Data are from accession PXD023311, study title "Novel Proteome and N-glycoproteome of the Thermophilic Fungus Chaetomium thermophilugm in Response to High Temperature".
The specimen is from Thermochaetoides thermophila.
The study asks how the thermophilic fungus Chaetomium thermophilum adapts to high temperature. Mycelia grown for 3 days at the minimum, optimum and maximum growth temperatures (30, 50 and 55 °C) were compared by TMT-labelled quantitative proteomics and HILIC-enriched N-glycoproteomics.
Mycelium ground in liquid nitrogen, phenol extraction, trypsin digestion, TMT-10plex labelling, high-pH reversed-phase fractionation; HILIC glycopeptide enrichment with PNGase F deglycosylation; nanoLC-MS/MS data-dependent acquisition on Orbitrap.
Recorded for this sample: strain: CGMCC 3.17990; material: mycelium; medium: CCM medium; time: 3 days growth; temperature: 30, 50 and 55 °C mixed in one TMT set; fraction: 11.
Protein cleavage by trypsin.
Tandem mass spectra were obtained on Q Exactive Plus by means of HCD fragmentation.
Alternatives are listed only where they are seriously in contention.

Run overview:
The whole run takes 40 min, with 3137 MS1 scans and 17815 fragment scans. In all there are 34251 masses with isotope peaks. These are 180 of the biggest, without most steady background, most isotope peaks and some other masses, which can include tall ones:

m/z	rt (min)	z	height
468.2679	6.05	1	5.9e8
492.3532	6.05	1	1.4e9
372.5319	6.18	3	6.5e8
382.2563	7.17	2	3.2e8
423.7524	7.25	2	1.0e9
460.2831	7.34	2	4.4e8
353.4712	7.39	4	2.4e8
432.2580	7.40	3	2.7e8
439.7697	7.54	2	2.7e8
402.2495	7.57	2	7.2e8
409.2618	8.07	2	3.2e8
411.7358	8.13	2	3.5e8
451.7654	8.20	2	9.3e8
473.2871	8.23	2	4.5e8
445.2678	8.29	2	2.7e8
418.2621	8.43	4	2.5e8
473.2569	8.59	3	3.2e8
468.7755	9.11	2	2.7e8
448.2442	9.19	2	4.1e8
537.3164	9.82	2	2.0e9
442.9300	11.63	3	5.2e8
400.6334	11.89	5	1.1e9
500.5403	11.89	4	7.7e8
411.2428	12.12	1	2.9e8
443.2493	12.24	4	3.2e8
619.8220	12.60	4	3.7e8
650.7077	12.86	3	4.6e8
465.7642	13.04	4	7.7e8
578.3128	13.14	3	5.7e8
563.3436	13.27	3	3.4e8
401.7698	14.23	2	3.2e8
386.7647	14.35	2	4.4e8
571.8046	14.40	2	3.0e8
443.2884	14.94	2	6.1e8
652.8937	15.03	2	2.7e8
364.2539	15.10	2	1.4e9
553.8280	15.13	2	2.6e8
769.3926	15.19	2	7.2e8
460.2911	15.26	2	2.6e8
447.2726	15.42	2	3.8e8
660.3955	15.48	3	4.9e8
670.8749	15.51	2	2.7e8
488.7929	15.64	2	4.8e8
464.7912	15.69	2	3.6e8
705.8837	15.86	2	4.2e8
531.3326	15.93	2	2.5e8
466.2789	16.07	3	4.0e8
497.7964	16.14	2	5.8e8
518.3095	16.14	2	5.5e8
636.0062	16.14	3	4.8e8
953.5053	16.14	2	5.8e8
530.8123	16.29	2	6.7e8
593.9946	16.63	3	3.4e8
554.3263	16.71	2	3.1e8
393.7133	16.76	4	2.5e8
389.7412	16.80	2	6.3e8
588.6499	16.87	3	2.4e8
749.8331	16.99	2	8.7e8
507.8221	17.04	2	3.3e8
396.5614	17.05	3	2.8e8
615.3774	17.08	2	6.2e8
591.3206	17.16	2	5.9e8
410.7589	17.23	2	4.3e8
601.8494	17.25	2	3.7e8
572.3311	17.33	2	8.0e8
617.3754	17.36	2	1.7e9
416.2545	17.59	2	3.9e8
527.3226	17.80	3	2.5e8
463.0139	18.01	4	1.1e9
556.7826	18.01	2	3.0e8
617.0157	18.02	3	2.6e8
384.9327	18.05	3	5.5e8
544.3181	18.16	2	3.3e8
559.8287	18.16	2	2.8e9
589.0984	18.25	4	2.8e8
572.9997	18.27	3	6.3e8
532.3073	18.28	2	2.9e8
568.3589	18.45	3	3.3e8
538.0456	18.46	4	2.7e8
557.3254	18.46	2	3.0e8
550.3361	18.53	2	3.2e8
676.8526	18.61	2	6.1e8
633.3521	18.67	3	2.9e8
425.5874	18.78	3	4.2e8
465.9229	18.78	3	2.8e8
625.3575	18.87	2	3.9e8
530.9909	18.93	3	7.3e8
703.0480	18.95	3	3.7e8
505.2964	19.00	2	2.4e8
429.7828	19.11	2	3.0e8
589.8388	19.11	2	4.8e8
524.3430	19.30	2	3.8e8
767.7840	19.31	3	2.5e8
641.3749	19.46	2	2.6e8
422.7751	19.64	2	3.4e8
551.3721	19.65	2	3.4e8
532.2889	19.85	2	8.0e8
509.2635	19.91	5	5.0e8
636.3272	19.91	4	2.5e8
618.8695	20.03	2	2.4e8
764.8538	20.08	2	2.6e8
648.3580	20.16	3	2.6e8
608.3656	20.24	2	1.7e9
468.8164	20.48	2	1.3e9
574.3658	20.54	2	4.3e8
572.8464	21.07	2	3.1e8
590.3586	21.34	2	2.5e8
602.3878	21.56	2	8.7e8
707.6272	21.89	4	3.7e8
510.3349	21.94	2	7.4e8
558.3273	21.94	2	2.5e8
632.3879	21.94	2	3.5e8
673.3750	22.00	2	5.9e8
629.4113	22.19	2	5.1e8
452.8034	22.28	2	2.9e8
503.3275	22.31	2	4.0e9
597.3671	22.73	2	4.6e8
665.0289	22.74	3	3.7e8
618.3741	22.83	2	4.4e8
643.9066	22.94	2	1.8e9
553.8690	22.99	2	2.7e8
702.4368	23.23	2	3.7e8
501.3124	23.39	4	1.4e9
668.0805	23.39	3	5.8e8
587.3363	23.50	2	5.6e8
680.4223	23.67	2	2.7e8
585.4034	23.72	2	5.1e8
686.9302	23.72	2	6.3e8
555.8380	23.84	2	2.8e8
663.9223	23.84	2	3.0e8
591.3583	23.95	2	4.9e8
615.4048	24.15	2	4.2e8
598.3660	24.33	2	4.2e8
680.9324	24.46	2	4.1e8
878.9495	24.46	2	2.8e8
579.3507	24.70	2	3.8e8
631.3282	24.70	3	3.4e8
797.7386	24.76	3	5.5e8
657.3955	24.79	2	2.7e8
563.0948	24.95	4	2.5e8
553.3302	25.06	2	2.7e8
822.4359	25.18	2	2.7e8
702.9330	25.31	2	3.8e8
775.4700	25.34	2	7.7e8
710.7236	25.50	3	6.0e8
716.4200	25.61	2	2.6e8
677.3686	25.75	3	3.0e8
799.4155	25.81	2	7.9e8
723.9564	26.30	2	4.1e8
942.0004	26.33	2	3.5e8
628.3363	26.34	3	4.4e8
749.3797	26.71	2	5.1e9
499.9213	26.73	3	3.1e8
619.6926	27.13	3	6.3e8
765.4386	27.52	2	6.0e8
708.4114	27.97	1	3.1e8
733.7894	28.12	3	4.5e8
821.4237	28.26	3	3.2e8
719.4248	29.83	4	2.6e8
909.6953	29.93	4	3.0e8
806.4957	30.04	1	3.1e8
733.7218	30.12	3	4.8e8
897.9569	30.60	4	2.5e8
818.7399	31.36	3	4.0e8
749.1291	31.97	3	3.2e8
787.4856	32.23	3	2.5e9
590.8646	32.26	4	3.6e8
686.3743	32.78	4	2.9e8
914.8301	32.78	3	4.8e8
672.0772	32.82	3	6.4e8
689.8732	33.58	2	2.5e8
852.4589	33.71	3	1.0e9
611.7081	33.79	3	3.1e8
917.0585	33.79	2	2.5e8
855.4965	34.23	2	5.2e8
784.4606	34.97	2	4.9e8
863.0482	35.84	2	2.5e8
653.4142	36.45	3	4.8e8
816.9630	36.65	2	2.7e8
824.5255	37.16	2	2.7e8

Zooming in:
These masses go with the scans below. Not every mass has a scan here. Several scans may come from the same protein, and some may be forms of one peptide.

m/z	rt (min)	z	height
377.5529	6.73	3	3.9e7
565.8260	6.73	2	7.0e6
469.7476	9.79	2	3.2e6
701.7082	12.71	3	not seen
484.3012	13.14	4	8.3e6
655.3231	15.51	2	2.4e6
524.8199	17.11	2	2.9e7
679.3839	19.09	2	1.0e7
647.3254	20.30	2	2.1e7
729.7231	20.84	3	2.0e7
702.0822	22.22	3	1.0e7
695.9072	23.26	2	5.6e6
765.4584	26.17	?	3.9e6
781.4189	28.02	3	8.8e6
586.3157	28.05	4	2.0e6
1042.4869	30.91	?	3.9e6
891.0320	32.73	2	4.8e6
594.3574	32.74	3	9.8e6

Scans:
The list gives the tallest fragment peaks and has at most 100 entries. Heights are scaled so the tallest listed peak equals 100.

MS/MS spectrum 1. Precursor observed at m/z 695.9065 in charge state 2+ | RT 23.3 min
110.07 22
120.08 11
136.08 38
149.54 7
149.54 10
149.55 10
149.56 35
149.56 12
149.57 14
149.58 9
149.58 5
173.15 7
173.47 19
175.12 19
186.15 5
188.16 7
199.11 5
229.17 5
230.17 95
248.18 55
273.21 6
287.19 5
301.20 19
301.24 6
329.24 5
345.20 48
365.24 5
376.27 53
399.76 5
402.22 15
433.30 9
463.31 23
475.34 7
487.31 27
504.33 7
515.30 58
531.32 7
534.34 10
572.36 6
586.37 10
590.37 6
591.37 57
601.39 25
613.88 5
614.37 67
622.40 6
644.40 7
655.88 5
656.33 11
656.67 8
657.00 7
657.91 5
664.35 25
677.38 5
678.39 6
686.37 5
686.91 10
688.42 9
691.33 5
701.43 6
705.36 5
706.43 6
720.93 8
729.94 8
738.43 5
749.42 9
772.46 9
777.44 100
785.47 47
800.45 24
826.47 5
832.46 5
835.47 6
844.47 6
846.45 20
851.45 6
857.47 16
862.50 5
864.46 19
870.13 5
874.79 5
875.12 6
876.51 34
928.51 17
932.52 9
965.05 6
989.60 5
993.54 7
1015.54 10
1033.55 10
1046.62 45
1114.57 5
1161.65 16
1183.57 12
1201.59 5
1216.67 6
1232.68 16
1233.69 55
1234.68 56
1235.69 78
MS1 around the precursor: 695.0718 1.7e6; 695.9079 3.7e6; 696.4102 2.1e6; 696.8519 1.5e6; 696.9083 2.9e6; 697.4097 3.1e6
Peptide: [+229.1629]-DGLVWGASK[+229.1629] (prob. 0.99)
Source protein: Elongation factor 1-beta (CTHT_0047780, G0SAU1, Chaetomium thermophilum)
Fragment annotation: [(230.17, "tag ion"), (345.20, "b1"), (376.27, "y1"), (402.22, "b2"), (463.31, "y2"), (487.31, "a3"), (515.30, "b3"), (534.34, "y3"), (586.37, "a4"), (591.37, "y4"), (614.37, "b4"), (686.91, "p-H2O²⁺"), (772.46, "a5"), (777.44, "y5"), (800.45, "b5"), (857.47, "b6"), (876.51, "y6"), (928.51, "b7"), (989.60, "y7"), (1015.54, "b8"), (1046.62, "y8")]

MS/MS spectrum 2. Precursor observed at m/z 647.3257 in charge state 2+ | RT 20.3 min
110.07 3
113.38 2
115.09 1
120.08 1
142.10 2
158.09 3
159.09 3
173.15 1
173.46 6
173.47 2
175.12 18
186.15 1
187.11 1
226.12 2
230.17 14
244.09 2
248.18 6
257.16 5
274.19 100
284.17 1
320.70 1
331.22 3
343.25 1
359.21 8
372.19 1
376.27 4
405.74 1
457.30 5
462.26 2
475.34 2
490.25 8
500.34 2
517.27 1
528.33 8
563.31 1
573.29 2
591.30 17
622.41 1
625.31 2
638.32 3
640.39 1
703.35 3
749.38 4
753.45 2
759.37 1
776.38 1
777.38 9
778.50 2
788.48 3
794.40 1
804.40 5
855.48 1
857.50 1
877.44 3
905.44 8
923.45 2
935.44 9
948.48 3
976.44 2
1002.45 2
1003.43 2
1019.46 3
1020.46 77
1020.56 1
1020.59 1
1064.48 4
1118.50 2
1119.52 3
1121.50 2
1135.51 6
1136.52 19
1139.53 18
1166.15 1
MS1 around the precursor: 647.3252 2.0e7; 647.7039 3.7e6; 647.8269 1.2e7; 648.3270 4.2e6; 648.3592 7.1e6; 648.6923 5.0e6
Peptide: [+229.1629]-EMTWQDVR (prob. 0.99)
Source protein: Mitochondrial respiratory chain complexes assembly protein rca1-like protein (CTHT_0029080, G0S820, Chaetomium thermophilum)
Fragment annotation: [(158.09, "y1-NH3"), (159.09, "immonium W"), (175.12, "y1"), (230.17, "tag ion"), (244.09, "int. QD"), (257.16, "y2-NH3"), (274.19, "y2"), (331.22, "a1"), (359.21, "b1"), (372.19, "y3-NH3"), (462.26, "a2"), (490.25, "b2"), (517.27, "y4"), (563.31, "a3"), (573.29, "b3-H2O"), (591.30, "b3"), (638.32, "p-H2O²⁺"), (703.35, "y5"), (749.38, "a4"), (759.37, "b4-H2O"), (777.38, "b4"), (804.40, "y6"), (877.44, "a5"), (905.44, "b5"), (935.44, "y7"), (1002.45, "b6-H2O"), (1003.43, "b6-NH3"), (1020.46, "b6")]

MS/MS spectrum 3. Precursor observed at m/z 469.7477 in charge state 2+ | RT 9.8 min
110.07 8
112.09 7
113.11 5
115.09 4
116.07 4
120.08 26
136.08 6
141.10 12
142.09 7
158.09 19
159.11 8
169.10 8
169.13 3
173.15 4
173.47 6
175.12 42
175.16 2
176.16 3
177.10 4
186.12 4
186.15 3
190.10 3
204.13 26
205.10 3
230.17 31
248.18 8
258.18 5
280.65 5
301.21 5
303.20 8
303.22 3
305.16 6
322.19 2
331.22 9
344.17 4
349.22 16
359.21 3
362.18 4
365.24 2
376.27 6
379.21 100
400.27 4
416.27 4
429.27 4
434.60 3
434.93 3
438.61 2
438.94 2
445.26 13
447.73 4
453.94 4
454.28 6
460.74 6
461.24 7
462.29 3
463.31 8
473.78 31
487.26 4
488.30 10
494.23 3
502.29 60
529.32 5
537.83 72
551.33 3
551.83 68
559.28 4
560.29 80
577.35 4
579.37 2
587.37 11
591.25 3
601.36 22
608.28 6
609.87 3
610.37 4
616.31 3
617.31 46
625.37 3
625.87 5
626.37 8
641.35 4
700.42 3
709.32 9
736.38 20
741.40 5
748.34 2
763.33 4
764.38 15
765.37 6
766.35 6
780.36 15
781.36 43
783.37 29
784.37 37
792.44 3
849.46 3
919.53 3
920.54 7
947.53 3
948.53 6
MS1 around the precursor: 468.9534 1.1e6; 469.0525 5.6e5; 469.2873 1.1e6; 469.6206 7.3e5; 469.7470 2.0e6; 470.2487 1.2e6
Peptide: [+229.1629]-SEGGGFR (prob. 0.55)
Source protein: Mitochondrial respiratory chain complexes assembly protein rca1-like protein (CTHT_0029080, G0S820, Chaetomium thermophilum), if the peptide is right
Fragment annotation: [(112.09, "immonium R-NH3"), (120.08, "immonium F"), (158.09, "y1-NH3"), (175.12, "y1"), (230.17, "tag ion"), (305.16, "y2-NH3"), (322.19, "y2"), (362.18, "y3-NH3"), (379.21, "y3"), (460.74, "p-H2O²⁺"), (461.24, "p-H2O²⁺ M+1"), (560.29, "b4"), (617.31, "b5"), (736.38, "a6"), (764.38, "b6")]

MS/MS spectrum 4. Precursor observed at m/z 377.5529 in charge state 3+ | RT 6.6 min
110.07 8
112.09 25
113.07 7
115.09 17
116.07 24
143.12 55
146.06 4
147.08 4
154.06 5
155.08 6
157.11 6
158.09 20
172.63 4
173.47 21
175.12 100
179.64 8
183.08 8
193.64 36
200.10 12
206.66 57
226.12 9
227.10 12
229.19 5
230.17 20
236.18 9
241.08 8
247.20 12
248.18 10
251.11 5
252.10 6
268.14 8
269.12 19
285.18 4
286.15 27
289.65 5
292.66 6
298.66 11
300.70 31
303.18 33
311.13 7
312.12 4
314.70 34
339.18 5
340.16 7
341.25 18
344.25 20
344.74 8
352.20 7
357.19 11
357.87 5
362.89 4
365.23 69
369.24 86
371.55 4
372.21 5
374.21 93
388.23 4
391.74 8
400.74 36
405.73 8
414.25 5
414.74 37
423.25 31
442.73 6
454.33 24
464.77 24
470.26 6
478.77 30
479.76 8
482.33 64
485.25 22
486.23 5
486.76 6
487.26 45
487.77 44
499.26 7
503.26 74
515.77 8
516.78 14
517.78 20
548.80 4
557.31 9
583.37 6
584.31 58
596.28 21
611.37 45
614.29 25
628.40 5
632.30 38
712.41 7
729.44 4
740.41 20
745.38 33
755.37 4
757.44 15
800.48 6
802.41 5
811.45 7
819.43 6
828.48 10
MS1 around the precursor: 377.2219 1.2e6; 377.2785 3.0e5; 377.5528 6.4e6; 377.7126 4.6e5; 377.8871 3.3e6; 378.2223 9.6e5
Peptide: [+229.1629]-RLEEAQR (prob. 0.99)
Source protein: Mitochondrial respiratory chain complexes assembly protein rca1-like protein (CTHT_0029080, G0S820, Chaetomium thermophilum)
Fragment annotation: [(112.09, "immonium R-NH3"), (157.11, "y1-H2O"), (158.09, "y1-NH3"), (175.12, "y1"), (193.64, "b1²⁺"), (200.10, "int. AQ"), (230.17, "tag ion"), (286.15, "y2-NH3"), (303.18, "y2"), (314.70, "b3²⁺"), (357.19, "y3-NH3"), (371.55, "p-H2O³⁺"), (374.21, "y3"), (405.73, "b5-H2O²⁺"), (414.74, "b5²⁺"), (470.26, "b6-NH3²⁺"), (478.77, "b6²⁺"), (482.33, "b2-NH3"), (485.25, "y4-H2O"), (486.23, "y4-NH3"), (503.26, "y4"), (611.37, "b3-NH3"), (614.29, "y5-H2O"), (628.40, "b3"), (632.30, "y5"), (729.44, "a4"), (740.41, "b4-NH3"), (745.38, "y6"), (757.44, "b4"), (800.48, "a5"), (811.45, "b5-NH3"), (828.48, "b5")]

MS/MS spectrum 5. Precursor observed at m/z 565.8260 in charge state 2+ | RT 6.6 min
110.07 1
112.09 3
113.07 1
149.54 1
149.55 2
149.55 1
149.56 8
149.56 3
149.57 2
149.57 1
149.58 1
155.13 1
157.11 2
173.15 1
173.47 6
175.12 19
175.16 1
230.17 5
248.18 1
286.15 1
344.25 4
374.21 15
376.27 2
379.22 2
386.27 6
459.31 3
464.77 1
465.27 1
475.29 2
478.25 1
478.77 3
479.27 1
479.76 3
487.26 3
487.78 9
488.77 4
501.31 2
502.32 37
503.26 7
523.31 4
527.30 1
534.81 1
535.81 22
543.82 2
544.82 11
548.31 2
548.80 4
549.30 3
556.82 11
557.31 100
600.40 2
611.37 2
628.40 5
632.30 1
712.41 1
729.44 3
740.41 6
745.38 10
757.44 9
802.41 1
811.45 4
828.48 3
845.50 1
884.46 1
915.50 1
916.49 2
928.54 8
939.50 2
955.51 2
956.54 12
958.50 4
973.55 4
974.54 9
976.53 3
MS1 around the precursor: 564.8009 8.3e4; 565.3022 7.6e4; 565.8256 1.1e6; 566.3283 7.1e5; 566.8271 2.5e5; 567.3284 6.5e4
The same neutral mass as scan 4, at another charge and at about the same time. Shared peaks include that scan's b4, b5, b6²⁺, y1, y3, y4, y5 and y6.
Peptide: [+229.1629]-RLEEAQR (prob. 0.98)
Source protein: Mitochondrial respiratory chain complexes assembly protein rca1-like protein (CTHT_0029080, G0S820, Chaetomium thermophilum)
Fragment annotation: [(112.09, "immonium R-NH3"), (157.11, "y1-H2O"), (175.12, "y1"), (230.17, "tag ion"), (286.15, "y2-NH3"), (374.21, "y3"), (379.22, "b4²⁺"), (386.27, "b1"), (478.77, "b6²⁺"), (503.26, "y4"), (556.82, "p-H2O²⁺"), (557.31, "p-NH3²⁺"), (600.40, "a3"), (611.37, "b3-NH3"), (628.40, "b3"), (632.30, "y5"), (729.44, "a4"), (740.41, "b4-NH3"), (745.38, "y6"), (757.44, "b4"), (811.45, "b5-NH3"), (828.48, "b5"), (928.54, "a6"), (939.50, "b6-NH3"), (956.54, "b6")]

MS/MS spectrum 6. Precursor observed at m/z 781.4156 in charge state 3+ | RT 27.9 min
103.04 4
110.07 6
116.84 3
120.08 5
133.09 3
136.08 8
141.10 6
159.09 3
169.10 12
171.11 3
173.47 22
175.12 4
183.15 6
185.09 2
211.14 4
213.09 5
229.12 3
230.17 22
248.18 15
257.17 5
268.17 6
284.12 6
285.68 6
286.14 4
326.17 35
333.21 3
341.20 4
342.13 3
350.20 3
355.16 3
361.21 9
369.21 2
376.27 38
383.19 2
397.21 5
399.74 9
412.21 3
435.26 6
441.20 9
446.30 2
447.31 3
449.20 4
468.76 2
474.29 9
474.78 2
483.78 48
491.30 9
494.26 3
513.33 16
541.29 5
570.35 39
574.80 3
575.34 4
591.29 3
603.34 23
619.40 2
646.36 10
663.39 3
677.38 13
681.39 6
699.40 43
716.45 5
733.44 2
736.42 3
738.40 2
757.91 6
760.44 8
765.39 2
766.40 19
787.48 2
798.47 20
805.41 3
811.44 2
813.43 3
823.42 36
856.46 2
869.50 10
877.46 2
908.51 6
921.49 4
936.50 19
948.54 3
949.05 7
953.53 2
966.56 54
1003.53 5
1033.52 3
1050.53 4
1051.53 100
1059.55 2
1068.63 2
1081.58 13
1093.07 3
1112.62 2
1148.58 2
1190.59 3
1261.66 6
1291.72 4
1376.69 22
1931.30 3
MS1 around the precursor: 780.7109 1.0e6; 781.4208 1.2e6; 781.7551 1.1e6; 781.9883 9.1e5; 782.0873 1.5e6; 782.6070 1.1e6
Peptide: [+229.1629]-MIEYGLDPLDPAVEGHK[+229.1629] (prob. 0.99)
Source protein: Small ribosomal subunit protein uS7m (CTHT_0042390, G0SAI3, Chaetomium thermophilum)
Fragment annotation: [(110.07, "immonium H"), (136.08, "immonium Y"), (141.10, "int. PA-CO"), (169.10, "int. PA"), (171.11, "int. GL"), (183.15, "int. PL-CO"), (185.09, "int. DP-CO"), (211.14, "int. PL"), (213.09, "int. DP"), (229.12, "int. LD"), (230.17, "tag ion"), (257.17, "y2²⁺"), (268.17, "int. PAV"), (284.12, "int. DPA"), (285.68, "y3²⁺"), (286.14, "int. GLD"), (326.17, "int. LDP"), (333.21, "a1"), (341.20, "y4-H2O²⁺"), (350.20, "y4²⁺"), (361.21, "b1"), (376.27, "y1"), (383.19, "int. GLDP"), (397.21, "int. LDPA"), (399.74, "y5²⁺"), (435.26, "y6²⁺"), (441.20, "int. DPLD"), (446.30, "a2"), (449.20, "int. YGLD"), (474.29, "b2"), (474.78, "y7-H2O²⁺"), (483.78, "y7²⁺"), (494.26, "int. PLDPA"), (513.33, "y2"), (541.29, "y8²⁺"), (570.35, "y3"), (575.34, "a3"), (591.29, "int. PAVEGH"), (603.34, "b3"), (646.36, "y10²⁺"), (681.39, "y4-H2O"), (699.40, "y4"), (738.40, "a4"), (766.40, "b4"), (798.47, "y5"), (805.41, "b5-H2O"), (823.42, "b5"), (869.50, "y6"), (908.51, "a6"), (936.50, "b6"), (948.54, "y7-H2O"), (966.56, "y7"), (1033.52, "b7-H2O"), (1051.53, "b7"), (1081.58, "y8"), (1148.58, "b8"), (1261.66, "b9"), (1291.72, "y10"), (1376.69, "b10")]

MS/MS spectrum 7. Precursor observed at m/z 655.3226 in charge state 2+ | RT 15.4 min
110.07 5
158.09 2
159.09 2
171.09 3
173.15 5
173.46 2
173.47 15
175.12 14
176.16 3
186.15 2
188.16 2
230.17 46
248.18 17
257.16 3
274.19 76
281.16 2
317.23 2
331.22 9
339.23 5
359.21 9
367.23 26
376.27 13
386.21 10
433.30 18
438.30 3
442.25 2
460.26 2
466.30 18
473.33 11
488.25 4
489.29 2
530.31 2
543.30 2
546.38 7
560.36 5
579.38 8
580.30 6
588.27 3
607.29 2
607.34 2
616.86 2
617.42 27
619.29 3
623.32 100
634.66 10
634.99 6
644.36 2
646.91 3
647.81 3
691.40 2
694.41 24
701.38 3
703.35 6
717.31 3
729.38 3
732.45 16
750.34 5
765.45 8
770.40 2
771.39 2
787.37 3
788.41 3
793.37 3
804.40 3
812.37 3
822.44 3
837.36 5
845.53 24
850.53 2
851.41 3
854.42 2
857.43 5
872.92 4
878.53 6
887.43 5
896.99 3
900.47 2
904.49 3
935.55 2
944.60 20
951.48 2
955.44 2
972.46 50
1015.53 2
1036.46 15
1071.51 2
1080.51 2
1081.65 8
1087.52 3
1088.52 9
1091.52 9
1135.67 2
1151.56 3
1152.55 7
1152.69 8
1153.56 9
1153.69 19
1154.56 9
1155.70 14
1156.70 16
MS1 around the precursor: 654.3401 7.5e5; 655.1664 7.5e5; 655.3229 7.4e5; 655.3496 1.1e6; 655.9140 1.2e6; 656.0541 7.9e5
Relative to scan 2, this peptide measures about 15.99 Da heavier. Recurring here: that scan's b1, y1, y2, y5 and y6. Moved by the same mass: that scan's b3 to 607.29, b4 to 793.37, b6 to 1036.46.
Peptide: [+229.1629]-EM[+15.9949]TWQDVR (prob. 0.99)
Source protein: Mitochondrial respiratory chain complexes assembly protein rca1-like protein (CTHT_0029080, G0S820, Chaetomium thermophilum)
Fragment annotation: [(158.09, "y1-NH3"), (159.09, "immonium W"), (175.12, "y1"), (230.17, "tag ion"), (257.16, "y2-NH3"), (274.19, "y2"), (331.22, "a1"), (359.21, "b1"), (442.25, "b2-CH4SO"), (543.30, "b3-CH4SO"), (607.29, "b3"), (623.32, "p-CH4SO²⁺"), (703.35, "y5"), (729.38, "b4-CH4SO"), (787.37, "y6-NH3"), (793.37, "b4"), (804.40, "y6"), (857.43, "b5-CH4SO"), (887.43, "y7-CH4SO"), (972.46, "b6-CH4SO"), (1036.46, "b6")]
Looks chimeric with: [+229.1629]-HVIDAIGK[+229.1629], 2+, precursor 655.91. Ions: y1 376.27, y2 433.30, b2 466.30, y3 546.38, b3 579.38, y4 617.42, b4 694.41, y5 732.45, b5 765.45, y6 845.53, b6 878.53, b7 935.55, y7 944.60

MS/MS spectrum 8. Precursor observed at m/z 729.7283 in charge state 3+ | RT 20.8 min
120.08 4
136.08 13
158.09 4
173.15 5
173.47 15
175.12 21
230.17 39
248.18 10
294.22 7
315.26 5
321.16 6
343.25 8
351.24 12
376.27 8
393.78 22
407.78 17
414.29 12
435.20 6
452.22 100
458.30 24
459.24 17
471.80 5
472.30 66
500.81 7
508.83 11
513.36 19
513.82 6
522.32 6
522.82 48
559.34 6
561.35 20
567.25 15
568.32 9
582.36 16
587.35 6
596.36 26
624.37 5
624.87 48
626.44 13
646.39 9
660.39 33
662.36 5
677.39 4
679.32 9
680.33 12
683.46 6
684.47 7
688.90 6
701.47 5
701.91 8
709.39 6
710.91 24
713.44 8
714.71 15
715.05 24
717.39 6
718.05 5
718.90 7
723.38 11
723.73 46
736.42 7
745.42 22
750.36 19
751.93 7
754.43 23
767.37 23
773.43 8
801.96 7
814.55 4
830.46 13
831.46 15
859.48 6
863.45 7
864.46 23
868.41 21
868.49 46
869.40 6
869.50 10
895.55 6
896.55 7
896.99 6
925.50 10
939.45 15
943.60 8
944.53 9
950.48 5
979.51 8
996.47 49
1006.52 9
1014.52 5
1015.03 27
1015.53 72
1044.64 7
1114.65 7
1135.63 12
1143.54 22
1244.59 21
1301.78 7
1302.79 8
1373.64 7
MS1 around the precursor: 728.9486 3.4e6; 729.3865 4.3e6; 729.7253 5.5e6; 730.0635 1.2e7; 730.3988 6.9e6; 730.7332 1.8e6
Peptide: [+229.1629]-K[+229.1629]NLETFGATSIDGGYR (prob. 0.99)
Source protein: Uncharacterized protein (CTHT_0001800, G0RZ59, Chaetomium thermophilum)
Fragment annotation: [(120.08, "immonium F"), (136.08, "immonium Y"), (158.09, "y1-NH3"), (175.12, "y1"), (230.17, "tag ion"), (294.22, "b1²⁺"), (321.16, "y2-NH3"), (351.24, "b2²⁺"), (407.78, "b3²⁺"), (435.20, "y4-NH3"), (452.22, "y4"), (472.30, "b4²⁺"), (513.82, "b5-H2O²⁺"), (522.82, "b5²⁺"), (567.25, "y5"), (587.35, "b6-H2O²⁺"), (596.36, "b6²⁺"), (624.87, "b7²⁺"), (660.39, "b8²⁺"), (680.33, "y6"), (683.46, "b2-H2O"), (701.47, "b2"), (701.91, "b9-H2O²⁺"), (710.91, "b9²⁺"), (723.73, "p-H2O³⁺"), (745.42, "b10-H2O²⁺"), (754.43, "b10²⁺"), (767.37, "y7"), (801.96, "b11-H2O²⁺"), (814.55, "b3"), (859.48, "b12-H2O²⁺"), (868.41, "y8"), (868.49, "b12²⁺"), (896.99, "b13²⁺"), (925.50, "b14²⁺"), (939.45, "y9"), (943.60, "b4"), (996.47, "y10"), (1044.64, "b5"), (1143.54, "y11"), (1244.59, "y12"), (1373.64, "y13")]

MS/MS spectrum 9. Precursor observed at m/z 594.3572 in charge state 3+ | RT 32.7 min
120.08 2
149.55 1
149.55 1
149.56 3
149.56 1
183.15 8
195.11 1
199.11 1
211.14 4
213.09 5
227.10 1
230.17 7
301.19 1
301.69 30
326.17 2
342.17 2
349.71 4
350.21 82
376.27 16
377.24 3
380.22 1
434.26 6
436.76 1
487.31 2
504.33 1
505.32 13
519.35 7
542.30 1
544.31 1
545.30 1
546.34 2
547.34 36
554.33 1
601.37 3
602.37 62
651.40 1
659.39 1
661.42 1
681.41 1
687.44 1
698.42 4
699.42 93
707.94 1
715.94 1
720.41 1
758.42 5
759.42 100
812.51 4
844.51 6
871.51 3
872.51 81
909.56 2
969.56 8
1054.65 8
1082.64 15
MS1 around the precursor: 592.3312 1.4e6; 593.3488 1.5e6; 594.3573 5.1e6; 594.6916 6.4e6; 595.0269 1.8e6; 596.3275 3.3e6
Peptide: [+229.1629]-FGLPDLPLPPEK[+229.1629] (prob. 0.99)
Source protein: Small ribosomal subunit protein uS7m (CTHT_0042390, G0SAI3, Chaetomium thermophilum)
Fragment annotation: [(120.08, "immonium F"), (183.15, "int. LP-CO"), (195.11, "int. PP"), (199.11, "int. PE-CO"), (211.14, "int. LP"), (213.09, "int. PD"), (227.10, "int. PE"), (230.17, "tag ion"), (301.69, "y3²⁺"), (326.17, "int. LPD"), (350.21, "y4²⁺"), (376.27, "y1"), (377.24, "b1"), (434.26, "b2"), (487.31, "y2-H2O"), (505.32, "y2"), (519.35, "a3"), (547.34, "b3"), (602.37, "y3"), (681.41, "y4-H2O"), (699.42, "y4"), (759.42, "b5"), (812.51, "y5"), (844.51, "a6"), (872.51, "b6"), (909.56, "y6"), (969.56, "b7"), (1054.65, "a8"), (1082.64, "b8")]

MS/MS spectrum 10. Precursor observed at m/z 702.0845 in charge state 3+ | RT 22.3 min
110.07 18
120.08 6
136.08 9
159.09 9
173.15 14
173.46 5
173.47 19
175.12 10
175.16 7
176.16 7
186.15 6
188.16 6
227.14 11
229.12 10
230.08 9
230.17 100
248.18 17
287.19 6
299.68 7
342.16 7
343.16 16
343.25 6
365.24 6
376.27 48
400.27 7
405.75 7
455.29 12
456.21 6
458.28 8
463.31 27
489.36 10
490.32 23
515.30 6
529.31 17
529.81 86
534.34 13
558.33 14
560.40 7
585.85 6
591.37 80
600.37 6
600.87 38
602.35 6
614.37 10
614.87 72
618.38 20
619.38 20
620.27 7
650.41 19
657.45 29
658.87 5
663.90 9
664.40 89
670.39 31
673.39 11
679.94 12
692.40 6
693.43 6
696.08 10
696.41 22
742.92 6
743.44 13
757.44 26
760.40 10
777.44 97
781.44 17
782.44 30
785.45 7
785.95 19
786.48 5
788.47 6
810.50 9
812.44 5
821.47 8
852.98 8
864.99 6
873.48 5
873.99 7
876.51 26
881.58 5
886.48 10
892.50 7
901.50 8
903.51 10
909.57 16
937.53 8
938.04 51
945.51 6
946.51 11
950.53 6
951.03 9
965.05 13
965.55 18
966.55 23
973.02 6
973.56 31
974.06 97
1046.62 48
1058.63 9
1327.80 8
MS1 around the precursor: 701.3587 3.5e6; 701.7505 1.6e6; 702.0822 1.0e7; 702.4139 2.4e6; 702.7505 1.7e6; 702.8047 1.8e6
Against scan 1, this peptide measures about 713.43 Da heavier. Shared peaks include scan 1's y1, y2, y3, y4, y5, y6 and y8. Shifted by that mass: scan 1's b1 to 1058.63 (b5 here), b4 to 1327.80 (b8 here).
Peptide: [+229.1629]-GIEK[+229.1629]D[+57.0215]GLVWGASK[+229.1629] (prob. 0.75)
Source protein: Elongation factor 1-beta (CTHT_0047780, G0SAU1, Chaetomium thermophilum), if the peptide is right
Fragment annotation: [(159.09, "immonium W"), (230.08, "int. D[+57.0215]G"), (230.17, "tag ion"), (287.19, "b1"), (343.16, "int. D[+57.0215]GL"), (376.27, "y1"), (400.27, "b2"), (463.31, "y2"), (515.30, "y8-NH3²⁺"), (529.31, "b3"), (529.81, "b5²⁺"), (534.34, "y3"), (558.33, "b6²⁺"), (591.37, "y4"), (614.87, "b7²⁺"), (664.40, "b8²⁺"), (696.08, "p-H2O³⁺"), (696.41, "p-NH3³⁺"), (757.44, "b9²⁺"), (777.44, "y5"), (785.95, "b10²⁺"), (788.47, "y10²⁺"), (821.47, "b11²⁺"), (852.98, "y11²⁺"), (864.99, "b12²⁺"), (876.51, "y6"), (1046.62, "y8"), (1058.63, "b5"), (1327.80, "b8")]

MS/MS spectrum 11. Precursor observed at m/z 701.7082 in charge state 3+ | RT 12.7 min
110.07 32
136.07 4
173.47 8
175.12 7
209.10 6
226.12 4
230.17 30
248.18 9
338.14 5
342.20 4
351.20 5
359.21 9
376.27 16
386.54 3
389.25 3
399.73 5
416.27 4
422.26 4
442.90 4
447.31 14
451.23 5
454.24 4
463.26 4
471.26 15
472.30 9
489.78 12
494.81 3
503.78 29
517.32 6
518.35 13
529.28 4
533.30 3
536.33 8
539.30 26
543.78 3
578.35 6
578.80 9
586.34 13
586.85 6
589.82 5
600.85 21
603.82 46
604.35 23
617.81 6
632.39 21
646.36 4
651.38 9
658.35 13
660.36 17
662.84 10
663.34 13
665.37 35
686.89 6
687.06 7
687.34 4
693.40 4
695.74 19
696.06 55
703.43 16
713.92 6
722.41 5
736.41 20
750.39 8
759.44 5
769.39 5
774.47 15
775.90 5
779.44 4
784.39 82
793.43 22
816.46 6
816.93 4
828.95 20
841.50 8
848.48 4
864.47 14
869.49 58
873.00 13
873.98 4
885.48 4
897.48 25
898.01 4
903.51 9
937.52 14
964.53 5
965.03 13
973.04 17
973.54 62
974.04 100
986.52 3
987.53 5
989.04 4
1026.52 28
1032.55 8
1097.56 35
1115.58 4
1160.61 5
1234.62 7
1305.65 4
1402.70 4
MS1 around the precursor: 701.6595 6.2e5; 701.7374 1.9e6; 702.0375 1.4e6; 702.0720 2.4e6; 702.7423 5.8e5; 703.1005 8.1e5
Peptide: [+229.1629]-SVTSPPAHAELPSEPAQR (prob. 0.90)
Source protein: Uncharacterized protein (CTHT_0001800, G0RZ59, Chaetomium thermophilum)
Fragment annotation: [(110.07, "immonium H"), (175.12, "y1"), (230.17, "tag ion"), (338.14, "int. HAE"), (416.27, "b2"), (451.23, "int. HAEL"), (454.24, "y4-NH3"), (471.26, "y4"), (503.78, "b8²⁺"), (517.32, "b3"), (539.30, "b9²⁺"), (586.34, "b4-H2O"), (603.82, "b10²⁺"), (604.35, "b4"), (617.81, "y11²⁺"), (660.36, "b11²⁺"), (687.34, "y6"), (750.39, "y14²⁺"), (784.39, "y7"), (816.93, "b14²⁺"), (841.50, "a7"), (869.49, "b7"), (897.48, "y8"), (1026.52, "y9"), (1097.56, "y10"), (1234.62, "y11"), (1305.65, "y12"), (1402.70, "y13")]
Looks chimeric with: [+229.1629]-ELNK[+229.1629]QEEAANAAK[+229.1629], 3+, precursor 701.74. Ions: y1 376.27, y2 447.31, y3 518.35, y4 632.39, y5 703.43, y6 774.47, y7 903.51, y8 1032.55, y9 1160.61

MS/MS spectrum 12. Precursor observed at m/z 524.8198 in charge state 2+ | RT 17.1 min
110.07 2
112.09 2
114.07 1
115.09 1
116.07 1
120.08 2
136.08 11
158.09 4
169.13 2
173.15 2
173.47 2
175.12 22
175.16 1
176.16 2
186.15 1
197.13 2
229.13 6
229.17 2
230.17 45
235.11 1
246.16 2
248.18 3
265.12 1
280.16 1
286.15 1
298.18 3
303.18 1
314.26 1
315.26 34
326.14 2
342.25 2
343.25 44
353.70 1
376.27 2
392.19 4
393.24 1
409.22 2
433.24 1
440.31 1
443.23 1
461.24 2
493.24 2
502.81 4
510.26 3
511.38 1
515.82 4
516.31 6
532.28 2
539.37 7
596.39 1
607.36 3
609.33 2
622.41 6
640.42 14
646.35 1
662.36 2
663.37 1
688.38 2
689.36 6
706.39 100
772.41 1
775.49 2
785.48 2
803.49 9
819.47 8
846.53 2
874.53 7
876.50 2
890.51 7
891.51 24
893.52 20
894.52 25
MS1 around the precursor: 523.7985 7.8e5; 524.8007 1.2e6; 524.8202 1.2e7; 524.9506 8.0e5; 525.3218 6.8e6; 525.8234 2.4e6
Peptide: [+229.1629]-IPVTYAR (prob. 0.99)
Source protein: Mitochondrial respiratory chain complexes assembly protein rca1-like protein (CTHT_0029080, G0S820, Chaetomium thermophilum)
Fragment annotation: [(112.09, "immonium R-NH3"), (136.08, "immonium Y"), (158.09, "y1-NH3"), (169.13, "int. PV-CO"), (175.12, "y1"), (197.13, "int. PV"), (229.13, "y2-NH3"), (230.17, "tag ion"), (235.11, "int. YA"), (246.16, "y2"), (265.12, "int. TY"), (280.16, "int. PVT-H2O"), (298.18, "int. PVT"), (315.26, "a1"), (343.25, "b1"), (353.70, "y6²⁺"), (392.19, "y3-NH3"), (409.22, "y3"), (440.31, "b2"), (461.24, "int. PVTY"), (493.24, "y4-NH3"), (510.26, "y4"), (511.38, "a3"), (515.82, "p-H2O²⁺"), (532.28, "int. PVTYA"), (539.37, "b3"), (609.33, "y5"), (622.41, "b4-H2O"), (640.42, "b4"), (688.38, "y6-H2O"), (689.36, "y6-NH3"), (706.39, "y6"), (775.49, "a5"), (785.48, "b5-H2O"), (803.49, "b5"), (874.53, "b6")]

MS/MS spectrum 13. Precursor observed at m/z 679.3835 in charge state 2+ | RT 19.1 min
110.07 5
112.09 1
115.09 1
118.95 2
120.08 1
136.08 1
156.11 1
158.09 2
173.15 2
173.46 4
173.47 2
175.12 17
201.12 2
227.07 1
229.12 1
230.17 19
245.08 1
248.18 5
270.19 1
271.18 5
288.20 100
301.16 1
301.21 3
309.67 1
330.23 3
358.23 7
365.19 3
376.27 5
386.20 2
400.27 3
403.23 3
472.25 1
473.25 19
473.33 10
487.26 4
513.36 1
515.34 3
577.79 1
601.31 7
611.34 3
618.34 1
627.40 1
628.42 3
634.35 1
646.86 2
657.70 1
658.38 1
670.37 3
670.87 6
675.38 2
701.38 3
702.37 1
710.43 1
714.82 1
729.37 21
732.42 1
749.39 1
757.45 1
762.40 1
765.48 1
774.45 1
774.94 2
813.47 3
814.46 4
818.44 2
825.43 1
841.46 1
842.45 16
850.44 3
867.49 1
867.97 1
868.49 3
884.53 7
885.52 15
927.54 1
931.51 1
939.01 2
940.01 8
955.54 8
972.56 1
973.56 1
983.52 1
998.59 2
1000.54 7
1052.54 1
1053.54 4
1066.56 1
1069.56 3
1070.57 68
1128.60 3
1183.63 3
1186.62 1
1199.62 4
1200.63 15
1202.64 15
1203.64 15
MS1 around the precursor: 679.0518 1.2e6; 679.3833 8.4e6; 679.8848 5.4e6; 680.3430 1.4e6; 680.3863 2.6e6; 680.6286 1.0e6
Peptide: [+229.1629]-QDQQIIDLR (prob. 0.99)
Source protein: mRNA-capping enzyme subunit alpha (CTHT_0023020, G0S4P1, Chaetomium thermophilum)
Fragment annotation: [(112.09, "immonium R-NH3"), (158.09, "y1-NH3"), (175.12, "y1"), (201.12, "int. ID-CO"), (229.12, "int. ID"), (230.17, "tag ion"), (270.19, "y2-H2O"), (271.18, "y2-NH3"), (288.20, "y2"), (330.23, "a1"), (358.23, "b1"), (386.20, "y3-NH3"), (403.23, "y3"), (473.25, "b2"), (601.31, "b3"), (670.37, "p-H2O²⁺"), (670.87, "p-NH3²⁺"), (701.38, "a4"), (729.37, "b4"), (757.45, "y6"), (814.46, "a5"), (825.43, "b5-NH3"), (842.45, "b5"), (868.49, "y7-NH3"), (885.52, "y7"), (927.54, "a6"), (955.54, "b6"), (983.52, "y8-NH3"), (1000.54, "y8"), (1053.54, "b7-NH3"), (1070.57, "b7")]

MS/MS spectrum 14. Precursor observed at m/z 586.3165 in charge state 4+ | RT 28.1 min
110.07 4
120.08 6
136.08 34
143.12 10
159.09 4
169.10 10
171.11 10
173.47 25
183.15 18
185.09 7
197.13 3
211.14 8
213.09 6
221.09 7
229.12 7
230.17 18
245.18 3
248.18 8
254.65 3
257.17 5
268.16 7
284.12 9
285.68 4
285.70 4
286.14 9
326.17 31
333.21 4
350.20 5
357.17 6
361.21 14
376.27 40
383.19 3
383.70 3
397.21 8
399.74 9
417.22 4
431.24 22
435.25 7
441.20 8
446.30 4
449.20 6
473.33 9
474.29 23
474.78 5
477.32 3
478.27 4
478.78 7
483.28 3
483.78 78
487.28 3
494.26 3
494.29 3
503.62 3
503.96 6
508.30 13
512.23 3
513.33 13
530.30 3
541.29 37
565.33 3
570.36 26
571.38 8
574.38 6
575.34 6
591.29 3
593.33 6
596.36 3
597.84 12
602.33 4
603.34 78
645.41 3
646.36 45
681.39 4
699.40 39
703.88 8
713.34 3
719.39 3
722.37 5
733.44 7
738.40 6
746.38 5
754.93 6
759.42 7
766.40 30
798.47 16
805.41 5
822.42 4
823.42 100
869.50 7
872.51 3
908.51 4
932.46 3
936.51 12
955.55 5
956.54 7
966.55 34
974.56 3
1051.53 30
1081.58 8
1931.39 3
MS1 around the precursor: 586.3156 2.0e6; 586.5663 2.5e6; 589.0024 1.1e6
The same neutral mass as scan 6, in a different charge state and at about the same time. Recurring here: that scan's y5²⁺, y6, y6²⁺, y7, y7²⁺, y8, y8²⁺ and y10²⁺.
Peptide: [+229.1629]-MIEYGLDPLDPAVEGHK[+229.1629] (prob. 0.99)
Source protein: Small ribosomal subunit protein uS7m (CTHT_0042390, G0SAI3, Chaetomium thermophilum)
Fragment annotation: [(110.07, "immonium H"), (136.08, "immonium Y"), (143.12, "int. GL-CO"), (169.10, "int. PA"), (171.11, "int. GL"), (183.15, "int. PL-CO"), (185.09, "int. DP-CO"), (211.14, "int. PL"), (213.09, "int. DP"), (229.12, "int. LD"), (230.17, "tag ion"), (257.17, "y2²⁺"), (268.16, "int. PAV"), (284.12, "int. DPA"), (285.68, "y3²⁺"), (286.14, "int. GLD"), (326.17, "int. LDP"), (333.21, "a1"), (350.20, "y4²⁺"), (361.21, "b1"), (376.27, "y1"), (383.19, "int. GLDP"), (397.21, "int. LDPA"), (399.74, "y5²⁺"), (431.24, "y10³⁺"), (435.25, "y6²⁺"), (441.20, "int. DPLD"), (446.30, "a2"), (449.20, "int. YGLD"), (474.29, "b2"), (474.78, "y7-H2O²⁺"), (483.78, "y7²⁺"), (494.26, "int. PLDPA"), (513.33, "y2"), (541.29, "y8²⁺"), (570.36, "y3"), (575.34, "a3"), (591.29, "int. PAVEGH"), (593.33, "int. PLDPAV"), (597.84, "y9²⁺"), (603.34, "b3"), (646.36, "y10²⁺"), (681.39, "y4-H2O"), (699.40, "y4"), (703.88, "y11²⁺"), (738.40, "a4"), (766.40, "b4"), (798.47, "y5"), (805.41, "b5-H2O"), (823.42, "b5"), (869.50, "y6"), (908.51, "a6"), (936.51, "b6"), (966.55, "y7"), (1051.53, "b7"), (1081.58, "y8")]

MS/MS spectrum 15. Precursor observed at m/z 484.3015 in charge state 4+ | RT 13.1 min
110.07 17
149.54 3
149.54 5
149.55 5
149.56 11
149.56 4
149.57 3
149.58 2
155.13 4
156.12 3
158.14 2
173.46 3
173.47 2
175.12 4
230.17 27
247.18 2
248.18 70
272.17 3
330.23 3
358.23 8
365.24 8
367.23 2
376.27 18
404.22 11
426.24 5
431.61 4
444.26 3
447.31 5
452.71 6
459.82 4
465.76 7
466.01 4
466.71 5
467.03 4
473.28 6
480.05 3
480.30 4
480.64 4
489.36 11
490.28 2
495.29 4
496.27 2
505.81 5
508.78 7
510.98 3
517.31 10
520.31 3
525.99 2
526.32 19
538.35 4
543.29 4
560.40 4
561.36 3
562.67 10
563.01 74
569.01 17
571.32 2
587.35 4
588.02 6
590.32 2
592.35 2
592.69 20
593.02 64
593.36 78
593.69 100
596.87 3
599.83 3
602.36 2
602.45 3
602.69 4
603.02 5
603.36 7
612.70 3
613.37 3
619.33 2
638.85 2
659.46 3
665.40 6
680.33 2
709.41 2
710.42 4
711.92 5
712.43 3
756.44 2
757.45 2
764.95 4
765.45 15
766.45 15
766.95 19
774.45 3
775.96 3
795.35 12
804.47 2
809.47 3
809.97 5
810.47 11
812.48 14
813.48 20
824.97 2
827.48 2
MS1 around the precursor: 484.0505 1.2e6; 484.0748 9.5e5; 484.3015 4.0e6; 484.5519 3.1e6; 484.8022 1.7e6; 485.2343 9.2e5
Peptide: no confident match

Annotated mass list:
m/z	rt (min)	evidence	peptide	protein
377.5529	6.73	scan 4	[+229.1629]-RLEEAQR	Mitochondrial respiratory chain complexes assembly protein rca1-like protein (G0S820)
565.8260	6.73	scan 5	[+229.1629]-RLEEAQR	Mitochondrial respiratory chain complexes assembly protein rca1-like protein (G0S820)
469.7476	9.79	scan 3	[+229.1629]-SEGGGFR (uncertain)	Mitochondrial respiratory chain complexes assembly protein rca1-like protein (G0S820), if the peptide is right
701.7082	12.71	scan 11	[+229.1629]-SVTSPPAHAELPSEPAQR	Uncharacterized protein (G0RZ59)
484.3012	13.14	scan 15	unknown	-
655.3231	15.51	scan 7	[+229.1629]-EM[+15.9949]TWQDVR	Mitochondrial respiratory chain complexes assembly protein rca1-like protein (G0S820)
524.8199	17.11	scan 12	[+229.1629]-IPVTYAR	Mitochondrial respiratory chain complexes assembly protein rca1-like protein (G0S820)
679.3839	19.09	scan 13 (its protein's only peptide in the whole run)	[+229.1629]-QDQQIIDLR	mRNA-capping enzyme subunit alpha (G0S4P1) (rests on one peptide)
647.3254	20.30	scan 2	[+229.1629]-EMTWQDVR	Mitochondrial respiratory chain complexes assembly protein rca1-like protein (G0S820)
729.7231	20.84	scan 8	[+229.1629]-K[+229.1629]NLETFGATSIDGGYR	Uncharacterized protein (G0RZ59)
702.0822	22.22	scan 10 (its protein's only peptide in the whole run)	[+229.1629]-GIEK[+229.1629]D[+57.0215]GLVWGASK[+229.1629] (uncertain)	Elongation factor 1-beta (G0SAU1), if the peptide is right (rests on one peptide)
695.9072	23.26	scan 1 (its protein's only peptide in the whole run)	[+229.1629]-DGLVWGASK[+229.1629]	Elongation factor 1-beta (G0SAU1) (rests on one peptide)
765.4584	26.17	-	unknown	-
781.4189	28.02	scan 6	[+229.1629]-MIEYGLDPLDPAVEGHK[+229.1629]	Small ribosomal subunit protein uS7m (G0SAI3)
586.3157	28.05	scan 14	[+229.1629]-MIEYGLDPLDPAVEGHK[+229.1629]	Small ribosomal subunit protein uS7m (G0SAI3)
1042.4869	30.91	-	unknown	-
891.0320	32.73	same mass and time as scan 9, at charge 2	[+229.1629]-FGLPDLPLPPEK[+229.1629]	Small ribosomal subunit protein uS7m (G0SAI3)
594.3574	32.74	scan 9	[+229.1629]-FGLPDLPLPPEK[+229.1629]	Small ribosomal subunit protein uS7m (G0SAI3)

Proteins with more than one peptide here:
- Scans 2, 4, 5, 7 and 12: 3 peptides of Mitochondrial respiratory chain complexes assembly protein rca1-like protein (CTHT_0029080, G0S820, Chaetomium thermophilum). These scans cover residues 315-322, 378-384 and 394-400 of its 953 residues. Scan 3 may belong here too.
- Scans 6, 9 and 14: 2 peptides of Small ribosomal subunit protein uS7m (CTHT_0042390, G0SAI3, Chaetomium thermophilum). These scans cover residues 104-132 of its 308 residues.
- Scans 8 and 11: 2 peptides of Uncharacterized protein (CTHT_0001800, G0RZ59, Chaetomium thermophilum). These scans cover residues 255-272 and 528-543 of its 588 residues.